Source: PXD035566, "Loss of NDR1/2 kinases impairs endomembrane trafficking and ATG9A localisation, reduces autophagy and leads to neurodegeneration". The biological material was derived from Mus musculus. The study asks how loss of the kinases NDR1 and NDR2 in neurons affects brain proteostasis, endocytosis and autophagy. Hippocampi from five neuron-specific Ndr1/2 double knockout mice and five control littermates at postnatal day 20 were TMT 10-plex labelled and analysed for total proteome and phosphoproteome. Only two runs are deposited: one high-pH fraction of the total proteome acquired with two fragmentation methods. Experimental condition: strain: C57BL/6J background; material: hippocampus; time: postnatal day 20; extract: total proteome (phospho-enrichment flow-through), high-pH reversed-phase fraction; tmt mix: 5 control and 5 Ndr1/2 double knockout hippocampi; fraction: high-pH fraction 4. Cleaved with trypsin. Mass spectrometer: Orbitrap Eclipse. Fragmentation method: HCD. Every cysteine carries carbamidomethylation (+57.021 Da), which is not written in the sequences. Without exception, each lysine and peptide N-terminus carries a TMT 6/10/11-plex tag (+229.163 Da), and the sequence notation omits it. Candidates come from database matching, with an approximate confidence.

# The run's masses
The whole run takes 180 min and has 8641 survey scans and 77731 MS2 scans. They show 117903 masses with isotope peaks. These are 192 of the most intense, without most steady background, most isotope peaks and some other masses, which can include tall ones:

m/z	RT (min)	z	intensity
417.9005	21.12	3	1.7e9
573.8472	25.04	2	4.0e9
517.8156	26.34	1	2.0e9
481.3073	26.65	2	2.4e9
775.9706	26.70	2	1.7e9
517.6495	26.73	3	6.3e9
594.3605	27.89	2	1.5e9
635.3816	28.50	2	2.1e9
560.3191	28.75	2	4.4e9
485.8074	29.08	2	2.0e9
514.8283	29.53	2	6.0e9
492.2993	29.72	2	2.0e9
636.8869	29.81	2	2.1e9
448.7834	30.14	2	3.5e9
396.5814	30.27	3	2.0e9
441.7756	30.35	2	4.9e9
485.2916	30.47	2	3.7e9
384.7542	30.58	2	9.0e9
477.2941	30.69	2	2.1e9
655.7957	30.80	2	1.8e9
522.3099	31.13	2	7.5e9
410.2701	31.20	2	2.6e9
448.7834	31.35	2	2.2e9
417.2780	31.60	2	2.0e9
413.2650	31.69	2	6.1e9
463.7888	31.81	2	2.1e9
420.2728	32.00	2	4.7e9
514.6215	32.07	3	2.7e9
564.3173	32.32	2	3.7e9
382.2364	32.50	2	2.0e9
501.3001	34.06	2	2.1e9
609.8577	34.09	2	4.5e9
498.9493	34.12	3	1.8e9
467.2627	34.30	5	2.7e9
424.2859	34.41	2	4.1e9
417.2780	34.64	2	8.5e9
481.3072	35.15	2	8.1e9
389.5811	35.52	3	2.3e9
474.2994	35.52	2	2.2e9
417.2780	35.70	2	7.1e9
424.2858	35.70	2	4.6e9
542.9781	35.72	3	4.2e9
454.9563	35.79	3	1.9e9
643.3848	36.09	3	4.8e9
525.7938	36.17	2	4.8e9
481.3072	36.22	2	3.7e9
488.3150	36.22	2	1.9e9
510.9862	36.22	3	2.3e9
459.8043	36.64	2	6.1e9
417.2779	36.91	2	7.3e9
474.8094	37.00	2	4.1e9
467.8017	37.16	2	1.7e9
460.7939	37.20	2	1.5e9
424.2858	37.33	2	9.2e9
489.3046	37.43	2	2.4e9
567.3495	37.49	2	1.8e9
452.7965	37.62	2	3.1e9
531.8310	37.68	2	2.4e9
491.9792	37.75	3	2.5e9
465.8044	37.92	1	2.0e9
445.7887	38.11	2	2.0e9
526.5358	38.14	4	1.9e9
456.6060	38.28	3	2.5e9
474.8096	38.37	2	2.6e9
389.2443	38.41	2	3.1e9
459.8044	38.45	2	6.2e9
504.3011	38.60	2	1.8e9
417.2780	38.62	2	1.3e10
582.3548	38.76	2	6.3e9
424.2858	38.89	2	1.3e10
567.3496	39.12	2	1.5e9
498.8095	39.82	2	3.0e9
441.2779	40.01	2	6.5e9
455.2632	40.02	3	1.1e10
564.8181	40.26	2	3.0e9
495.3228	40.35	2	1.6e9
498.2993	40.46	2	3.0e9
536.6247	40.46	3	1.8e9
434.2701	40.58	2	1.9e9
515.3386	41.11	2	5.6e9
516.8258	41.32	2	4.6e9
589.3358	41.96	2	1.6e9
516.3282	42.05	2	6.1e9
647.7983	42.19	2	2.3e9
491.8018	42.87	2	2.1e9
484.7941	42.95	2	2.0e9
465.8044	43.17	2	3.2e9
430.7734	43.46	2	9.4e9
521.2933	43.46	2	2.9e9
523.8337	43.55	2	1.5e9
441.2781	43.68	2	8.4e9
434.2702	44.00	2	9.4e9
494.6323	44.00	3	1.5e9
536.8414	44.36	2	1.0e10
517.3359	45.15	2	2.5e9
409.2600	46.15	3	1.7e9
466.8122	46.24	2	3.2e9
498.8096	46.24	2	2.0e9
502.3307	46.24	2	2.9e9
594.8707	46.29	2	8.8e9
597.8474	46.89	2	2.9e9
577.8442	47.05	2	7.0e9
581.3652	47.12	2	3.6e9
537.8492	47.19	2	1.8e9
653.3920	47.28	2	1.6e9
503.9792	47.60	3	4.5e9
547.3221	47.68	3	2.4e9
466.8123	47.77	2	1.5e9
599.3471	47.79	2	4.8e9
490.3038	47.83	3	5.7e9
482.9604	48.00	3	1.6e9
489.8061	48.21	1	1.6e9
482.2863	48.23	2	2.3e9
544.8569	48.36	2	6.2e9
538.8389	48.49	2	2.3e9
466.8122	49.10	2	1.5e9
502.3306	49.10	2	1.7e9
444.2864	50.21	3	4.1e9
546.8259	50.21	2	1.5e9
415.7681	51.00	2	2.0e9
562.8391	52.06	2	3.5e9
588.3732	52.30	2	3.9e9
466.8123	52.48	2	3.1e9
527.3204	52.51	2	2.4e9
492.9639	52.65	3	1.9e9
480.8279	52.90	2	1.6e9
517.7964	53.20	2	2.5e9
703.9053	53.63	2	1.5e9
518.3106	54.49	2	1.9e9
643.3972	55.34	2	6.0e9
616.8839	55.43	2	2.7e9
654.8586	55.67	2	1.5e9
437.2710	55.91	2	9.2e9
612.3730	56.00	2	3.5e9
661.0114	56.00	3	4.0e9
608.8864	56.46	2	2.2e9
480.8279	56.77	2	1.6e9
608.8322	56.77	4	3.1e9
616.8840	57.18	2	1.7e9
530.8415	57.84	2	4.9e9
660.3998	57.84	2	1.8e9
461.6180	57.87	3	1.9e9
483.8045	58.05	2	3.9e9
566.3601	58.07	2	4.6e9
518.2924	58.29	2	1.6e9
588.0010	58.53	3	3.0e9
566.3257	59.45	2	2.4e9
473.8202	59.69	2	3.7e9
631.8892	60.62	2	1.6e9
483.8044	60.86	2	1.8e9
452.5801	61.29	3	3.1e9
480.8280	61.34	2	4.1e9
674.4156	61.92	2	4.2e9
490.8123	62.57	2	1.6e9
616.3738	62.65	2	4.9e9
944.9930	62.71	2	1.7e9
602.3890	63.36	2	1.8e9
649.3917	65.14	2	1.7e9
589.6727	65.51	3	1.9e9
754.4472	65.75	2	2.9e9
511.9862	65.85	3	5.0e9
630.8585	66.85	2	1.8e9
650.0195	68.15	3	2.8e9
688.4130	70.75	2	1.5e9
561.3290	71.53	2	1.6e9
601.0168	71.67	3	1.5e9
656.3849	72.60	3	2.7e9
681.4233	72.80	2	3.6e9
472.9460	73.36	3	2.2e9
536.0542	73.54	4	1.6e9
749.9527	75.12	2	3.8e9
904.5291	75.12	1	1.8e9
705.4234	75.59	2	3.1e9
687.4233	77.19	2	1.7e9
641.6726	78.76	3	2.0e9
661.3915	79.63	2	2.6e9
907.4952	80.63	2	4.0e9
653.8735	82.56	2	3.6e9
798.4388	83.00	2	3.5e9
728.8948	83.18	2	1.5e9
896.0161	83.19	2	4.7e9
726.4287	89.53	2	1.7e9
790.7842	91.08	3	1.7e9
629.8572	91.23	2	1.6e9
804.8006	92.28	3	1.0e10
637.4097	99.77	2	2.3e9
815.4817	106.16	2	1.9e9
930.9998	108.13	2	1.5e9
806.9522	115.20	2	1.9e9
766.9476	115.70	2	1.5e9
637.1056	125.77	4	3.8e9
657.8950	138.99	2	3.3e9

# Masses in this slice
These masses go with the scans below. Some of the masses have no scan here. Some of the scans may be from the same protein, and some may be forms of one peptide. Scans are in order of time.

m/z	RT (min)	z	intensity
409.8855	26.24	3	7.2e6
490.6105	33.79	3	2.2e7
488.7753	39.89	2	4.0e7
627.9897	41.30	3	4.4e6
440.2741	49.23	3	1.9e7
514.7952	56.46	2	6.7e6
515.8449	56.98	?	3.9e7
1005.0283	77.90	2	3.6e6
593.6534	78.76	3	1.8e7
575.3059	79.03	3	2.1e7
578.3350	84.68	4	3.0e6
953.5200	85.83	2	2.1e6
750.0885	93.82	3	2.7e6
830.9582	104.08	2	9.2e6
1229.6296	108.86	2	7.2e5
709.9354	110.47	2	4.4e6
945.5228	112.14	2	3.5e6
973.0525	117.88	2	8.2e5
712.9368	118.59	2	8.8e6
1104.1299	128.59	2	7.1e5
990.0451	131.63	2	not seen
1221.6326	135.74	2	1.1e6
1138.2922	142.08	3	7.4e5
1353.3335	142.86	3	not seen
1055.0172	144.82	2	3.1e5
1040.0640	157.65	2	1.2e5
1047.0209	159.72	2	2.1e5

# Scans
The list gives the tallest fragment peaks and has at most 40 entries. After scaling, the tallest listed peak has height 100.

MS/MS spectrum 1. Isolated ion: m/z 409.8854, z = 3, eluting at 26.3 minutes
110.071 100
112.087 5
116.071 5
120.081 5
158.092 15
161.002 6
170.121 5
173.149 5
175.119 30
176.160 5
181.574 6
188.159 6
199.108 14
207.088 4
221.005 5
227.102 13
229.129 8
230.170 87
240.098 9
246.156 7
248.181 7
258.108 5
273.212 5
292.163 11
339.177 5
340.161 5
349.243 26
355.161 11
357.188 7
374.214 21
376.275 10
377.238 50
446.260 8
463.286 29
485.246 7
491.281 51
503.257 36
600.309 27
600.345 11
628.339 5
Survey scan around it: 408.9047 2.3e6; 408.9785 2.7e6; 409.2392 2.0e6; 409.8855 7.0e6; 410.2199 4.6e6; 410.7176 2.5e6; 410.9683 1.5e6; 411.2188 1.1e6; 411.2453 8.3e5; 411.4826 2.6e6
Proposed peptide: FNHPEQAR 99%
From: Kinesin-like protein KIF1A (Kif1a, P33173) (or a close relative)
Ion assignments: imm H = 110.071, imm R-17 = 112.087, imm F = 120.081, y1-17 = 158.092, y1 = 175.119, internal-PE-28 = 199.108, internal-PE = 227.102, y2-17 = 229.129, cleaved tag = 230.170, internal-EQ-18 = 240.098, y2 = 246.156, internal-EQ = 258.108, a1 = 349.243, internal-PEQ = 355.161, y3-17 = 357.188, y3 = 374.214, b1 = 377.238, a2 = 463.286, y4-18 = 485.246, b2 = 491.281, y4 = 503.257, y5 = 600.309, a3 = 600.345, b3 = 628.339

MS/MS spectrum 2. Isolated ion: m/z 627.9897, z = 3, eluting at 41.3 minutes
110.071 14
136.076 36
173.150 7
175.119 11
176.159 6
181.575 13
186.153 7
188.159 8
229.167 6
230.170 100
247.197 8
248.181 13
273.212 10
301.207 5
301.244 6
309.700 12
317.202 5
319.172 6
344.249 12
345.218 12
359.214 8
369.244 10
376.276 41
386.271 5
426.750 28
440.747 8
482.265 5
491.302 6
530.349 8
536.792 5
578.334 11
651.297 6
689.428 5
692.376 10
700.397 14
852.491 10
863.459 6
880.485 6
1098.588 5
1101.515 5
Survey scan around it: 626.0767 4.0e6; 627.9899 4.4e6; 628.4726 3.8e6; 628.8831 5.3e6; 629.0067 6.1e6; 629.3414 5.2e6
Proposed peptide: RPYAYM(ox)YNSDK 99%
From: Kinesin-like protein KIF1A (Kif1a, P33173)
Ion assignments: imm Y = 136.076, cleaved tag = 230.170, b4(2+) = 359.214, y1 = 376.276, b1 = 386.271, b5(2+) = 440.747, y2 = 491.302, y3 = 578.334, y4 = 692.376, b4-17 = 700.397, a5 = 852.491, b5-17 = 863.459, b5 = 880.485

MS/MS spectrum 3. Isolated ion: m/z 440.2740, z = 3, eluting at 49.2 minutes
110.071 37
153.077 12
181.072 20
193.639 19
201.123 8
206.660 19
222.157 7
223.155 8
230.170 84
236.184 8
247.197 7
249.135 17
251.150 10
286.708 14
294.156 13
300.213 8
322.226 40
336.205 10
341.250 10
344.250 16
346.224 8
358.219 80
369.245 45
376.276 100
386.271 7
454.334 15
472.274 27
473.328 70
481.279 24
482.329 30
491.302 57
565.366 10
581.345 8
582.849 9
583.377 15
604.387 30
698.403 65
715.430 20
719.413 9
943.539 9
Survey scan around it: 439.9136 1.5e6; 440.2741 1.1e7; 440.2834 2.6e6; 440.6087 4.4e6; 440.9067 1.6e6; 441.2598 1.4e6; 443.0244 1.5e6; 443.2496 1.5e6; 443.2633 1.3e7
Proposed peptide: RLTDLDK 99%
From: Protein SON (Son, Q9QX47)
Ion assignments: b1(2+) = 193.639, cleaved tag = 230.170, b4(2+) = 358.219, y1 = 376.276, b1 = 386.271, b6(2+) = 472.274, b2-17 = 482.329, y2 = 491.302, b3-17 = 583.377, y3 = 604.387, b4-17 = 698.403, b4 = 715.430, y4 = 719.413, b6 = 943.539

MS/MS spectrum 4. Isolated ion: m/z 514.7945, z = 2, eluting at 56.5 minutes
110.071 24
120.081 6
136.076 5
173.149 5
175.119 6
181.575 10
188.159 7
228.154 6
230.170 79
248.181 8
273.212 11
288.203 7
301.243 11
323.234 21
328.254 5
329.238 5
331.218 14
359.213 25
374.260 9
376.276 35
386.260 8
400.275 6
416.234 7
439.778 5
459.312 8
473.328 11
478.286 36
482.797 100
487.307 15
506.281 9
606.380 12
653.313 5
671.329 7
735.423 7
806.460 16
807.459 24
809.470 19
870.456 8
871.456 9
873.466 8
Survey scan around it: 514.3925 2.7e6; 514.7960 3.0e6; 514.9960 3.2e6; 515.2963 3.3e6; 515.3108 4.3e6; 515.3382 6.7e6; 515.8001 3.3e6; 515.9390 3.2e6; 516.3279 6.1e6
Proposed peptide: not identified

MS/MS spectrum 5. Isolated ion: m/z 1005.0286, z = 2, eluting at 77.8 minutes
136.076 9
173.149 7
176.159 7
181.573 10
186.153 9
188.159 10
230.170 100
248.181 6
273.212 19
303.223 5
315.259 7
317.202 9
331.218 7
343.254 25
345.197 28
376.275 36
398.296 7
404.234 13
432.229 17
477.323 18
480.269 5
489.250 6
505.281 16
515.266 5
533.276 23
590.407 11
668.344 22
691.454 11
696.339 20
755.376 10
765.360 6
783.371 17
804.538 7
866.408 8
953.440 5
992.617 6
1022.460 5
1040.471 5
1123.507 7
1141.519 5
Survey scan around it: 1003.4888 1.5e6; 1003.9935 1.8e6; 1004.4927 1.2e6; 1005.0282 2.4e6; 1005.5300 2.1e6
Proposed peptide: DSTYSM(ox)SSTLTLTK 99%
From: Immunoglobulin kappa constant (Igkc, P01837)
Ion assignments: imm Y = 136.076, cleaved tag = 230.170, a1 = 317.202, b1 = 345.197, y1 = 376.275, a2 = 404.234, b2 = 432.229, y2 = 477.323, a3 = 505.281, b3-18 = 515.266, b3 = 533.276, y3 = 590.407, a4 = 668.344, y4 = 691.454, b4 = 696.339, a5 = 755.376, b5-18 = 765.360, b5 = 783.371, y5 = 804.538, b6-64 = 866.408, b7-64 = 953.440, y7 = 992.617, b8-64 = 1040.471, b9-64 = 1141.519

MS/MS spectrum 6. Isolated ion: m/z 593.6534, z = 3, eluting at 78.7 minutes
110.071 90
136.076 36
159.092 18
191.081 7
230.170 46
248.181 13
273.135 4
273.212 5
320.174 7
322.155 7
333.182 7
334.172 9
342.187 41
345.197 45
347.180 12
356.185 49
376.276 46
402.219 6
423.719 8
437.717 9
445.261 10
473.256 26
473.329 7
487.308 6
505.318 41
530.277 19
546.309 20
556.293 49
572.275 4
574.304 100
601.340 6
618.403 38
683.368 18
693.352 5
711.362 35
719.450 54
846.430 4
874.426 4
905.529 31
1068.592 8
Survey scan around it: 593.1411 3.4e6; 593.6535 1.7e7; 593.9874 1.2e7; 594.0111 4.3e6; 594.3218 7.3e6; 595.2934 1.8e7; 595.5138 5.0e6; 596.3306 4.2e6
Proposed peptide: N(deam)GATHYWTLEK 99%
From: Kinesin-like protein KIF1A (Kif1a, P33173)
Ion assignments: imm H = 110.071, imm Y = 136.076, imm W = 159.092, cleaved tag = 230.170, b1 = 345.197, b5-18(2+) = 347.180, b5(2+) = 356.185, y1 = 376.276, b2 = 402.219, b6(2+) = 437.717, a3 = 445.261, b3 = 473.256, y2-18 = 487.308, y2 = 505.318, a4 = 546.309, b4-18 = 556.293, b8-18(2+) = 572.275, b4 = 574.304, y3 = 618.403, a5 = 683.368, b5-18 = 693.352, b5 = 711.362, y4 = 719.450, a6 = 846.430, b6 = 874.426, y5 = 905.529, y6 = 1068.592

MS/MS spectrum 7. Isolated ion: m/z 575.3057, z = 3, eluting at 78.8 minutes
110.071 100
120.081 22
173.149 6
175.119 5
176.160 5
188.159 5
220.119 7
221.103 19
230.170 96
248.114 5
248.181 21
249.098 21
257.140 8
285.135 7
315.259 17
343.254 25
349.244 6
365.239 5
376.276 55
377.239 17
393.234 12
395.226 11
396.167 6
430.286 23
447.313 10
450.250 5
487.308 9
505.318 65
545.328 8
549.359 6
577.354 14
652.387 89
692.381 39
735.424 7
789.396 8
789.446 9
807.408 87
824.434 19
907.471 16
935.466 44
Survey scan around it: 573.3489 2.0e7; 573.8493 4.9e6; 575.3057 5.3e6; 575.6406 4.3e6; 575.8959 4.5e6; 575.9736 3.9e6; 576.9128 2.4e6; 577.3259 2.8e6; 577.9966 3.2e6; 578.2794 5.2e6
Proposed peptide: ISFDDQHFEK 99%
From: Kinesin-like protein KIF1A (Kif1a, P33173)
Ion assignments: imm H = 110.071, imm F = 120.081, cleaved tag = 230.170, internal-HF-28 = 257.140, internal-HF = 285.135, a1 = 315.259, b1 = 343.254, y1 = 376.276, y4(2+) = 395.226, b2 = 430.286, y5-18(2+) = 450.250, y2-18 = 487.308, y2 = 505.318, a3 = 549.359, b3 = 577.354, y3 = 652.387, b4 = 692.381, b5-18 = 789.396, y4 = 789.446, b5 = 807.408, a6 = 907.471, b6 = 935.466

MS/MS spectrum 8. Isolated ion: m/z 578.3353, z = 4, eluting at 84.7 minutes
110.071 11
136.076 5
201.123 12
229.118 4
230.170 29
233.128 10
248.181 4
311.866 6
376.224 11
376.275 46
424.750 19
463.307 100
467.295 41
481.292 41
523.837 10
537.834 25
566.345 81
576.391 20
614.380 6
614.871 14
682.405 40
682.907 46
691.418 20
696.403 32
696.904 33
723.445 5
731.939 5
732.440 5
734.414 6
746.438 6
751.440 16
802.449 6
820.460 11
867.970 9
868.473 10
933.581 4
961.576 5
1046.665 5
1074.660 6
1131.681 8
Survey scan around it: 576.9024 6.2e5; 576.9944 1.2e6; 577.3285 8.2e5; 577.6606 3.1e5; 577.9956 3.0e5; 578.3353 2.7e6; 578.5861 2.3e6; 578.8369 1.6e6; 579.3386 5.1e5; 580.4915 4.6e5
Proposed peptide: VREHPLLGPYVEDLSK 99%
From: Kinesin-like protein KIF1A (Kif1a, P33173) (or a close relative)
Ion assignments: imm H = 110.071, imm Y = 136.076, internal-LS = 201.123, internal-VE = 229.118, cleaved tag = 230.170, b4(2+) = 376.224, y1 = 376.275, b5(2+) = 424.750, y2 = 463.307, b6(2+) = 481.292, b7(2+) = 537.834, b8(2+) = 566.345, y3 = 576.391, b3 = 614.380, b9(2+) = 614.871, y4 = 691.418, b10(2+) = 696.403, b10(2+) isotope = 696.904, a4 = 723.445, b4-17 = 734.414, b4 = 751.440, y5-18 = 802.449, y5 = 820.460, b13(2+) = 867.970, b13(2+) isotope = 868.473, a6 = 933.581, b6 = 961.576, a7 = 1046.665, b7 = 1074.660, b8 = 1131.681

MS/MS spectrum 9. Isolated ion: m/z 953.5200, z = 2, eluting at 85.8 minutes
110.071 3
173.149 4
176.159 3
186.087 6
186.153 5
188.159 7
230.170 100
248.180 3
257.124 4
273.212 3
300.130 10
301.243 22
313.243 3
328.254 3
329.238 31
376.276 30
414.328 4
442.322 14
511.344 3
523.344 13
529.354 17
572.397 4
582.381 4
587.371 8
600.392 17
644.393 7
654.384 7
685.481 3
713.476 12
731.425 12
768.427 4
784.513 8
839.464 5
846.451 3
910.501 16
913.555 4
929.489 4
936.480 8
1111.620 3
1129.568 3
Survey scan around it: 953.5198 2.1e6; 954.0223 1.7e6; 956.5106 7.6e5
Proposed peptide: VISALAEM(ox)DSGPNK 99%
From: Kinesin-like protein KIF1A (Kif1a, P33173)
Ion assignments: cleaved tag = 230.170, a1 = 301.243, b1 = 329.238, y1 = 376.276, a2 = 414.328, b2 = 442.322, b3-18 = 511.344, b3 = 529.354, a4 = 572.397, b4-18 = 582.381, y3 = 587.371, b4 = 600.392, y4 = 644.393, a5 = 685.481, b5 = 713.476, y5 = 731.425, b6 = 784.513, y6 = 846.451, b7 = 913.555, y7-64 = 929.489, b9-64 = 1111.620, y9-64 = 1129.568

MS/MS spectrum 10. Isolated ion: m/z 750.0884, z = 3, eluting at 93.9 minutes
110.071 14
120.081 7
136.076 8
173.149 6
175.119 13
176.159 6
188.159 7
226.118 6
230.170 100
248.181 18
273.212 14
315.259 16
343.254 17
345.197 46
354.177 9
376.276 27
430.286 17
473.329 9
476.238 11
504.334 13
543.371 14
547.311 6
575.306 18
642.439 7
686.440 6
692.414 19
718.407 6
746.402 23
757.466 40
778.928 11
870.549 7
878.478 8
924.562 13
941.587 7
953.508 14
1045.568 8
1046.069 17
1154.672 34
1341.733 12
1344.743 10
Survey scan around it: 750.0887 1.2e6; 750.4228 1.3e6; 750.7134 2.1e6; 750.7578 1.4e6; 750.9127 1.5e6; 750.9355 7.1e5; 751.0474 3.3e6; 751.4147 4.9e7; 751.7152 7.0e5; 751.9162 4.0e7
Proposed peptide: ISLVDLAGSERADSTGAK 99%
From: Kinesin-like protein KIF1A (Kif1a, P33173) (or a close relative)
Ion assignments: cleaved tag = 230.170, a1 = 315.259, b1 = 343.254, y1 = 376.276, b2 = 430.286, y3 = 504.334, b3 = 543.371, b4 = 642.439, y5 = 692.414, y13(2+) = 746.402, b5 = 757.466, b13(2+) = 778.928, b6 = 870.549, y7 = 878.478, b7 = 941.587, y17(2+) = 953.508

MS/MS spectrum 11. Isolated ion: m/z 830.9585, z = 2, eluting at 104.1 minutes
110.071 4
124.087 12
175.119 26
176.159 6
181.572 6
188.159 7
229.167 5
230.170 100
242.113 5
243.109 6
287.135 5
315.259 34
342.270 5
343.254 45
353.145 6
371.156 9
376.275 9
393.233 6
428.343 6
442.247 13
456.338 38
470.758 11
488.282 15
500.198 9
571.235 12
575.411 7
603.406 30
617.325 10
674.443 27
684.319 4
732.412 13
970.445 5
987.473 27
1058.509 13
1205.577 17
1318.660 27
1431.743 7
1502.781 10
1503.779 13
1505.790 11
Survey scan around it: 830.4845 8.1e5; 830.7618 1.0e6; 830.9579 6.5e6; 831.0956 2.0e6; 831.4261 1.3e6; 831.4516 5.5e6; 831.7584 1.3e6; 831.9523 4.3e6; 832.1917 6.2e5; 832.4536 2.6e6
Proposed peptide: ILFAPGSEEAIER 99%
From: Kinesin-like protein KIF1A (Kif1a, P33173)
Ion assignments: y1 = 175.119, cleaved tag = 230.170, internal-PGS = 242.113, y2-17 = 287.135, a1 = 315.259, b1 = 343.254, internal-PGSE = 371.156, a2 = 428.343, b2 = 456.338, y4 = 488.282, internal-PGSEE = 500.198, internal-PGSEEA = 571.235, a3 = 575.411, b3 = 603.406, y5 = 617.325, b4 = 674.443, y9-17 = 970.445, y9 = 987.473, y10 = 1058.509, y11 = 1205.577, y12 = 1318.660

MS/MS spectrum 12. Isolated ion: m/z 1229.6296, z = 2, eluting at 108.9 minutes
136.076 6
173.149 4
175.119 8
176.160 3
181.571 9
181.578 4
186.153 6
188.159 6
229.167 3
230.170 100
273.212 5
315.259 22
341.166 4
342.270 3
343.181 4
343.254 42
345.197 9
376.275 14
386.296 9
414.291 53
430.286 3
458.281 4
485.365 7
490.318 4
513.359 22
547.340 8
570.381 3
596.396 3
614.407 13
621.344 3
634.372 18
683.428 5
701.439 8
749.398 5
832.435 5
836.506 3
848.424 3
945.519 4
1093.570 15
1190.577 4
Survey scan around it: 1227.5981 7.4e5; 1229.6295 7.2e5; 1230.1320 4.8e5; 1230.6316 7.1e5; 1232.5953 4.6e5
Proposed peptide: LAVTSYNDIQDLM(ox)DSGNK 99%
From: Kinesin-like protein KIF1A (Kif1a, P33173)
Ion assignments: imm Y = 136.076, cleaved tag = 230.170, a1 = 315.259, b1 = 343.254, y1 = 376.275, a2 = 386.296, b2 = 414.291, a3 = 485.365, y2 = 490.318, b3 = 513.359, y3 = 547.340, b4-18 = 596.396, b4 = 614.407, y4 = 634.372, b5-18 = 683.428, b5 = 701.439, y5 = 749.398, y6-64 = 832.435, y7-64 = 945.519, b8 = 1093.570

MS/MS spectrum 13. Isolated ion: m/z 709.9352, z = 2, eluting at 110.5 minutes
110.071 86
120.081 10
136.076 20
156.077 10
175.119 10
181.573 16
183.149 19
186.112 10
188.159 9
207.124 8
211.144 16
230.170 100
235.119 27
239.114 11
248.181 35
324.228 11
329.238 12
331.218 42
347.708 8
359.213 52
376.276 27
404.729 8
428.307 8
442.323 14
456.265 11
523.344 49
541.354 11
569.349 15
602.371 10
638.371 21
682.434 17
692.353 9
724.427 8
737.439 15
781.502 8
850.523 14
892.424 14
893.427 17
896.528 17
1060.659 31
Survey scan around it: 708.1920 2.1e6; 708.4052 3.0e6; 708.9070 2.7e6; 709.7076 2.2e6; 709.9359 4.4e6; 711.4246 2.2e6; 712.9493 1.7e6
Proposed peptide: EPILVDFK 99%
From: Protein SON (Son, Q9QX47)
Ion assignments: imm F = 120.081, internal-PI-28 = 183.149, internal-PI = 211.144, cleaved tag = 230.170, internal-PIL = 324.228, a1 = 331.218, b1 = 359.213, y1 = 376.276, b2 = 456.265, y2 = 523.344, a3 = 541.354, b3 = 569.349, y3 = 638.371, b4 = 682.434, y4 = 737.439, b5 = 781.502, y5 = 850.523, b6 = 896.528, y7 = 1060.659

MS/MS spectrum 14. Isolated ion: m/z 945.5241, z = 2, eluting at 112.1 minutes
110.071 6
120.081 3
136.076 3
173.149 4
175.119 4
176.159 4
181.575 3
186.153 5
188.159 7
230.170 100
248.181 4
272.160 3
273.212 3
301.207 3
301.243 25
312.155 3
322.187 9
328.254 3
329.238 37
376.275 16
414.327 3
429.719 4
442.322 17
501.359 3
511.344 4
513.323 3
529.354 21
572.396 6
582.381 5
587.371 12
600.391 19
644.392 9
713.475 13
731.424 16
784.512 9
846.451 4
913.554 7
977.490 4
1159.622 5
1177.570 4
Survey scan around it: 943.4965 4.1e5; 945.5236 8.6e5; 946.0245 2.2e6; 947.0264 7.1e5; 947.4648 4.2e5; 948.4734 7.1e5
Relative to scan 9, this peptide measures about 15.99 Da lighter. Recurring here: that scan's b5, b6, b7, y1, y3, y4, y5 and y6.
Proposed peptide: VISALAEMDSGPNK 99%
From: Kinesin-like protein KIF1A (Kif1a, P33173)
Ion assignments: cleaved tag = 230.170, internal-ISA = 272.160, a1 = 301.243, b1 = 329.238, y1 = 376.275, a2 = 414.327, b2 = 442.322, a3 = 501.359, b3-18 = 511.344, b3 = 529.354, a4 = 572.396, b4-18 = 582.381, y3 = 587.371, b4 = 600.391, y4 = 644.392, b5 = 713.475, y5 = 731.424, b6 = 784.512, y6 = 846.451, b7 = 913.554, y7 = 977.490, b9 = 1159.622, y9 = 1177.570

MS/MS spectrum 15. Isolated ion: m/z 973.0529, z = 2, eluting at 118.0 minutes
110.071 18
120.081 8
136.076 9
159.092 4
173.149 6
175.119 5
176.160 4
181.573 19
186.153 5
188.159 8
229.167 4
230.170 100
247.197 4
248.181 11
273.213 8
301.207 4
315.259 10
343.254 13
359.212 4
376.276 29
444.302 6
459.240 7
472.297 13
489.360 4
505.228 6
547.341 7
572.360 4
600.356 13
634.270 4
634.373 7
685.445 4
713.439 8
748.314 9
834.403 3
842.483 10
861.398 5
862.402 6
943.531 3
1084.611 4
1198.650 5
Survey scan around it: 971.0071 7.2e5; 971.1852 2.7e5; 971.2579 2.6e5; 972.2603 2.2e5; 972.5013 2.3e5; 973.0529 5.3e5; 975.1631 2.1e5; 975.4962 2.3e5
Proposed peptide: LEQLEELNLSGNK 99%
From: PH domain leucine-rich repeat-containing protein phosphatase 2 (Phlpp2, Q8BXA7)
Ion assignments: cleaved tag = 230.170, a1 = 315.259, b1 = 343.254, y1 = 376.276, a2 = 444.302, b2 = 472.297, y3 = 547.341, a3 = 572.360, b3 = 600.356, y4 = 634.373, a4 = 685.445, b4 = 713.439, b5 = 842.483, b7 = 1084.611, b8 = 1198.650

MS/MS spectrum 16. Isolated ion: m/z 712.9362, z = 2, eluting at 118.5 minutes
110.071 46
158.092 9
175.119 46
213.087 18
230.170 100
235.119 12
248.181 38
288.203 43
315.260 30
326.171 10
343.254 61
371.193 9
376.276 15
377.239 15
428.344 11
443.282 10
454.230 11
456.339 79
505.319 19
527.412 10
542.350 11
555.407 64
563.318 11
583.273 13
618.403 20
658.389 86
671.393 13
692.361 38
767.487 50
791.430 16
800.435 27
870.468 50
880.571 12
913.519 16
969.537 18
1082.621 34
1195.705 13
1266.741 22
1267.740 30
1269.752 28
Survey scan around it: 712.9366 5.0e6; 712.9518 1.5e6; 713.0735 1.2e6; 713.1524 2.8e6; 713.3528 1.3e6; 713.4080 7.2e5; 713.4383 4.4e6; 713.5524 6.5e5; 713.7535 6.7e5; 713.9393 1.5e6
Proposed peptide: LLVPDIQEIR 99%
From: Kinesin-like protein KIF1A (Kif1a, P33173)
Ion assignments: y1-17 = 158.092, y1 = 175.119, internal-PD = 213.087, cleaved tag = 230.170, y2 = 288.203, a1 = 315.260, internal-PDI = 326.171, b1 = 343.254, internal-IQE = 371.193, a2 = 428.344, internal-PDIQ = 454.230, b2 = 456.339, a3 = 527.412, b3 = 555.407, internal-PDIQE = 583.273, y5 = 658.389, b5 = 767.487, y7 = 870.468, b6 = 880.571, y8 = 969.537, y9 = 1082.621
Probably co-isolated: NVVEELLSGNPHIEK, 3+, precursor 712.74. Ions: y1 = 376.276, b2 = 443.282, y2 = 505.319, b3 = 542.350, y3 = 618.403, b4 = 671.393, b5 = 800.435, b6 = 913.519

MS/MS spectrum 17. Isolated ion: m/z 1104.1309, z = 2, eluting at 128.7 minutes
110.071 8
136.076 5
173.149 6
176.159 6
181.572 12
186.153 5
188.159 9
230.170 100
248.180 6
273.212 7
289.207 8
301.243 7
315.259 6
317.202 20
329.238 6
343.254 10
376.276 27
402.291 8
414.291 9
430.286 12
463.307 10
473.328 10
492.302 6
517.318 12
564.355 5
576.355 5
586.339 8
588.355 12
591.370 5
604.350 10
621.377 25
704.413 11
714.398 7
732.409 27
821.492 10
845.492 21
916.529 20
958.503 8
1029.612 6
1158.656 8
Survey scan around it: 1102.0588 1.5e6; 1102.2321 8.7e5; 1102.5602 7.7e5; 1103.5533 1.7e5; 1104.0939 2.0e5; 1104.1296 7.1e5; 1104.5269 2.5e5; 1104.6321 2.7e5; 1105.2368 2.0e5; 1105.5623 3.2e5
Proposed peptide: SLSSQLALELDTVGTSK 99%
From: Protein SON (Son, Q9QX47)
Ion assignments: cleaved tag = 230.170, a1 = 289.207, b1 = 317.202, y1 = 376.276, a2 = 402.291, b2 = 430.286, y2 = 463.307, b3 = 517.318, y3 = 564.355, a4 = 576.355, b4-18 = 586.339, b4 = 604.350, y4 = 621.377, a5 = 704.413, b5-18 = 714.398, b5 = 732.409, y6 = 821.492, b6 = 845.492, b7 = 916.529, b8 = 1029.612, b9 = 1158.656

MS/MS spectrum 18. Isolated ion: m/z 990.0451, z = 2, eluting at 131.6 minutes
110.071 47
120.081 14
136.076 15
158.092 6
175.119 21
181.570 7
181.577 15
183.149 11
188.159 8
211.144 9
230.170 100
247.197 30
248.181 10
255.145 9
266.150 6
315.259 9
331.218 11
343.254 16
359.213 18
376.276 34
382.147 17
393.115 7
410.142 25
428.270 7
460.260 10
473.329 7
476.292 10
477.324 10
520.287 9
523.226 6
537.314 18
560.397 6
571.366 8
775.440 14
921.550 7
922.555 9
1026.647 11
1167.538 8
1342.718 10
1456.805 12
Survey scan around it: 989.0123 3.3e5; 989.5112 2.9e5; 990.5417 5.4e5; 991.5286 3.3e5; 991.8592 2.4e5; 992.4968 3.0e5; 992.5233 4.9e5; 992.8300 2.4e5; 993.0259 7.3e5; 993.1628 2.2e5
Proposed peptide: ETVQNEAYLGLPIFR 60%; something unlisted 40%
From: Splicing factor YJU2 (Yju2, Q9D6J3), if the peptide is right
Ion assignments: imm F = 120.081, imm Y = 136.076, y1-17 = 158.092, y1 = 175.119, cleaved tag = 230.170, a1 = 331.218, b1 = 359.213, b2 = 460.260

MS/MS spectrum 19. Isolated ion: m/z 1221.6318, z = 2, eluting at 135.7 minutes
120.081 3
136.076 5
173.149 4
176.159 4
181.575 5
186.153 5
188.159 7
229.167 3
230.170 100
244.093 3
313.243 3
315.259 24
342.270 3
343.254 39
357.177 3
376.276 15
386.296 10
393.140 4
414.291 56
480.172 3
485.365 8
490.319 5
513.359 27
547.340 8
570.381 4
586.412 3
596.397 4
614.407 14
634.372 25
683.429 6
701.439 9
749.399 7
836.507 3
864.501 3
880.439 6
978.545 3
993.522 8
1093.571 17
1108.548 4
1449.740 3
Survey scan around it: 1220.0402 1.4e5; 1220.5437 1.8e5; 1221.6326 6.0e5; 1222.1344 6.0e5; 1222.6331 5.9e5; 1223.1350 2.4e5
Relative to scan 12, the neutral mass is about 16.00 Da lighter. Recurring here: scan 12's b4, b5, b8, y1, y2, y3, y4 and y5.
Proposed peptide: LAVTSYNDIQDLMDSGNK 99%
From: Kinesin-like protein KIF1A (Kif1a, P33173)
Ion assignments: imm Y = 136.076, cleaved tag = 230.170, internal-QD = 244.093, a1 = 315.259, b1 = 343.254, internal-DIQ = 357.177, y1 = 376.276, a2 = 386.296, internal-YND = 393.140, b2 = 414.291, internal-SYND = 480.172, a3 = 485.365, y2 = 490.319, b3 = 513.359, y3 = 547.340, a4 = 586.412, b4-18 = 596.397, b4 = 614.407, y4 = 634.372, b5-18 = 683.429, b5 = 701.439, y5 = 749.399, a6 = 836.507, b6 = 864.501, y6 = 880.439, b7 = 978.545, y7 = 993.522, b8 = 1093.571, y8 = 1108.548, b11 = 1449.740

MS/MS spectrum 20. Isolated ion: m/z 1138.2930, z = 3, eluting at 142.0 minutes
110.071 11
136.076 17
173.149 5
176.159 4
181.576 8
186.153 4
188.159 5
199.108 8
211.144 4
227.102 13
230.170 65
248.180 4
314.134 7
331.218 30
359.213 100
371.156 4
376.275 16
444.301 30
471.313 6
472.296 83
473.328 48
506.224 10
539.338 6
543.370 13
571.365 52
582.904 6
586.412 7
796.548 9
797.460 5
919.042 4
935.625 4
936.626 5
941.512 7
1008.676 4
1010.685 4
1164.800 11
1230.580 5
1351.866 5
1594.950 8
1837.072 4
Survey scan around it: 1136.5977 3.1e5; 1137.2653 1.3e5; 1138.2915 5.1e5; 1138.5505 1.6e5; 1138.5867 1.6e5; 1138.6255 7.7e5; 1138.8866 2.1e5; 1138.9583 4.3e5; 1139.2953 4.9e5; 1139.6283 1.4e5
Proposed peptide: EIVPESGYSASIDEINEADLVRPLLPK 90%
From: Protein SON (Son, Q9QX47)
Ion assignments: imm Y = 136.076, internal-PE-28 = 199.108, internal-PL = 211.144, internal-PE = 227.102, cleaved tag = 230.170, internal-PES = 314.134, a1 = 331.218, b1 = 359.213, internal-PESG = 371.156, y1 = 376.275, a2 = 444.301, b2 = 472.296, y2 = 473.328, a3 = 543.370, b3 = 571.365, y8(2+) = 582.904, y3 = 586.412, y5 = 796.548, b5 = 797.460, y6-17 = 935.625, y6-17 isotope = 936.626, b7 = 941.512, y8 = 1164.800

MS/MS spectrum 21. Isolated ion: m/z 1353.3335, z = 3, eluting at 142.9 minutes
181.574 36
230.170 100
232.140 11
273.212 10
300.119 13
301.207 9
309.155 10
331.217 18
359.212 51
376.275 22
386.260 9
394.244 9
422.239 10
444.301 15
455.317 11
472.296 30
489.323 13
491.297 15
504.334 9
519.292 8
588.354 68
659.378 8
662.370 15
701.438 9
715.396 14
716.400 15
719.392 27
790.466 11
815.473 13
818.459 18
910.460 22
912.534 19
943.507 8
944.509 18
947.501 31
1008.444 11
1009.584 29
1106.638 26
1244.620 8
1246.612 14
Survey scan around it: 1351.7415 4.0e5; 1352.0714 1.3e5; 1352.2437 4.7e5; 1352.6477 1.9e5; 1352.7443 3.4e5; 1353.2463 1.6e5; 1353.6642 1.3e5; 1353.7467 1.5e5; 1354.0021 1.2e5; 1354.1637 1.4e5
Proposed peptide: AM(ox)ASINERPIIFALSNPTAQAECTAEDAYTLTEGR as its M+1 isotope 60%; something unlisted 40%
From: NAD-dependent malic enzyme, mitochondrial (Me2, Q99KE1), if the peptide is right
Ion assignments: cleaved tag = 230.170, y2 = 232.140, a1 = 273.212, b1 = 301.207, b5 = 719.392, y8 = 910.460, y9-17 = 1008.444

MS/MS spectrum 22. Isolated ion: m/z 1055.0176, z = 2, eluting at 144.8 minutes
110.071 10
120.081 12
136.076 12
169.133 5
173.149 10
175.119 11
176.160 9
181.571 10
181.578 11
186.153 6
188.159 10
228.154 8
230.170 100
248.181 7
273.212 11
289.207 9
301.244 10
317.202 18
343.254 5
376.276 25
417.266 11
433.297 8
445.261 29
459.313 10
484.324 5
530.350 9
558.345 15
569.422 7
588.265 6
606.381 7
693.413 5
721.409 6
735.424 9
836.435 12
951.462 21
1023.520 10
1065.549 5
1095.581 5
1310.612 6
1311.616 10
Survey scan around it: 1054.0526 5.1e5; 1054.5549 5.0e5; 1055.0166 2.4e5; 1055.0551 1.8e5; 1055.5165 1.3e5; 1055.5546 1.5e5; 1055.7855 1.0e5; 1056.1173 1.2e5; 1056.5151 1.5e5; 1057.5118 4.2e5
Proposed peptide: SQLYDDLMDEFM(ox)K 90%; SQLYDDLM(ox)DEFMK 5%
Same sequence; the site is what is uncertain.
From: NAD-dependent malic enzyme, mitochondrial (Me2, Q99KE1)
Ion assignments (top candidate): imm F = 120.081, imm Y = 136.076, cleaved tag = 230.170, a1 = 289.207, b1 = 317.202, y1 = 376.276, a2 = 417.266, b2 = 445.261, y2-64 = 459.313, a3 = 530.350, b3 = 558.345, y3-64 = 606.381, a4 = 693.413, b4 = 721.409, y4-64 = 735.424, b5 = 836.435, b6 = 951.462, b9 = 1310.612

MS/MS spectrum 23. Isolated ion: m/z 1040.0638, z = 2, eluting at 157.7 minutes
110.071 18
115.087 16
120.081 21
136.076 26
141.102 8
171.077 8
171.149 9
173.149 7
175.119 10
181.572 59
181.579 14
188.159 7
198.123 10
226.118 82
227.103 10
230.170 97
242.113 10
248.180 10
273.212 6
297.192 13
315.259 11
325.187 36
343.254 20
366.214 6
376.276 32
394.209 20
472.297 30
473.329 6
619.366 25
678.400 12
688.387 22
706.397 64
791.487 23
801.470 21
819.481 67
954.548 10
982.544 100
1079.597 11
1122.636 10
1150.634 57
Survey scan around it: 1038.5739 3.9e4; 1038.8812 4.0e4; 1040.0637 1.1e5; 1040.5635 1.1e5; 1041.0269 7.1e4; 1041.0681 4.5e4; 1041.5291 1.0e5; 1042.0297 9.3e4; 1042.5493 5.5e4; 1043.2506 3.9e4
Proposed peptide: no peptide assigned

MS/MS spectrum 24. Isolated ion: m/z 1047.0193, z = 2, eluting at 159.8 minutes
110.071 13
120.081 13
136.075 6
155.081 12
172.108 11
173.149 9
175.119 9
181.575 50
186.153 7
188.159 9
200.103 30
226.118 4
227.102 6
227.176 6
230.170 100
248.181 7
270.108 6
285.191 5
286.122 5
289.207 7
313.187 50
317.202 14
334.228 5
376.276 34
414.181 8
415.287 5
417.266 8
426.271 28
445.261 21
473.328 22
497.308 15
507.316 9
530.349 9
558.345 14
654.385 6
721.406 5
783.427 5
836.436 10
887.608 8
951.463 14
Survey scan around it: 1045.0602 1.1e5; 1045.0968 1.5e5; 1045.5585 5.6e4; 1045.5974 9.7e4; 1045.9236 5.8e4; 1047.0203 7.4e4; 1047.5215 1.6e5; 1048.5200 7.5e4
Relative to scan 22, the neutral mass is about 16.00 Da lighter. The peaks in common include that scan's b1, b2, b3, b4, b5, b6 and y1.
Proposed peptide: SQLYDDLMDEFMK 99%
From: NAD-dependent malic enzyme, mitochondrial (Me2, Q99KE1)
Ion assignments: imm F = 120.081, imm Y = 136.075, cleaved tag = 230.170, a1 = 289.207, b1 = 317.202, y1 = 376.276, a2 = 417.266, b2 = 445.261, y2 = 507.316, a3 = 530.349, b3 = 558.345, y3 = 654.385, b4 = 721.406, y4 = 783.427, b5 = 836.436, b6 = 951.463

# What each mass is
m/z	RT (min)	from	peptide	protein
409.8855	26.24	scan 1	FNHPEQAR	Kif1a (or a close relative)
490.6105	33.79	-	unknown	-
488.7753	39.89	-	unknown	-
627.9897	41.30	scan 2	RPYAYM(ox)YNSDK	Kif1a
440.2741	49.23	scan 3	RLTDLDK	Son
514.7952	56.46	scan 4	unknown	-
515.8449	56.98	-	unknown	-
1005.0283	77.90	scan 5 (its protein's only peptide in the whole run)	DSTYSM(ox)SSTLTLTK	Igkc (rests on one peptide)
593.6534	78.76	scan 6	N(deam)GATHYWTLEK	Kif1a
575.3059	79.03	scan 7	ISFDDQHFEK	Kif1a
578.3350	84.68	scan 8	VREHPLLGPYVEDLSK	Kif1a (or a close relative)
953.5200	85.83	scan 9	VISALAEM(ox)DSGPNK	Kif1a
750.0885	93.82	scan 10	ISLVDLAGSERADSTGAK	Kif1a (or a close relative)
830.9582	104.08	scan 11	ILFAPGSEEAIER	Kif1a
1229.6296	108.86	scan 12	LAVTSYNDIQDLM(ox)DSGNK	Kif1a
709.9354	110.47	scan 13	EPILVDFK	Son
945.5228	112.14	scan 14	VISALAEMDSGPNK	Kif1a
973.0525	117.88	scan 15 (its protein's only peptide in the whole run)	LEQLEELNLSGNK	Phlpp2 (rests on one peptide)
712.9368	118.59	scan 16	LLVPDIQEIR	Kif1a
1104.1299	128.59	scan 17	SLSSQLALELDTVGTSK	Son
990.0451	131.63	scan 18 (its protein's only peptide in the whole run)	ETVQNEAYLGLPIFR (uncertain)	Yju2, if the peptide is right (rests on one peptide)
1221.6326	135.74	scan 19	LAVTSYNDIQDLMDSGNK	Kif1a
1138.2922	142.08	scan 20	EIVPESGYSASIDEINEADLVRPLLPK	Son
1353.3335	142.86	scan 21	AM(ox)ASINERPIIFALSNPTAQAECTAEDAYTLTEGR as its M+1 isotope (uncertain)	Me2, if the peptide is right
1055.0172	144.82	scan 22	SQLYDDLMDEFM(ox)K (site uncertain)	Me2
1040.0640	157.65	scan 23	unknown	-
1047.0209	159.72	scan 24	SQLYDDLMDEFMK	Me2

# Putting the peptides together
- Scans 1, 2, 6, 7, 8, 9, 10, 11, 12, 14, 16 and 19: 10 peptides of Kinesin-like protein KIF1A (Kif1a, P33173). These scans cover residues 168-201, 244-261, 281-294, 424-436, 594-601, 794-804, 911-920, 1567-1576 and 1606-1616 of its 1695 residues. 3 of the peptides could also come from a close relative.
- Scans 3, 13, 17 and 20: 4 peptides of Protein SON (Son, Q9QX47). These scans cover residues 1621-1637, 1739-1765, 2067-2073 and 2351-2358 of its 2444 residues.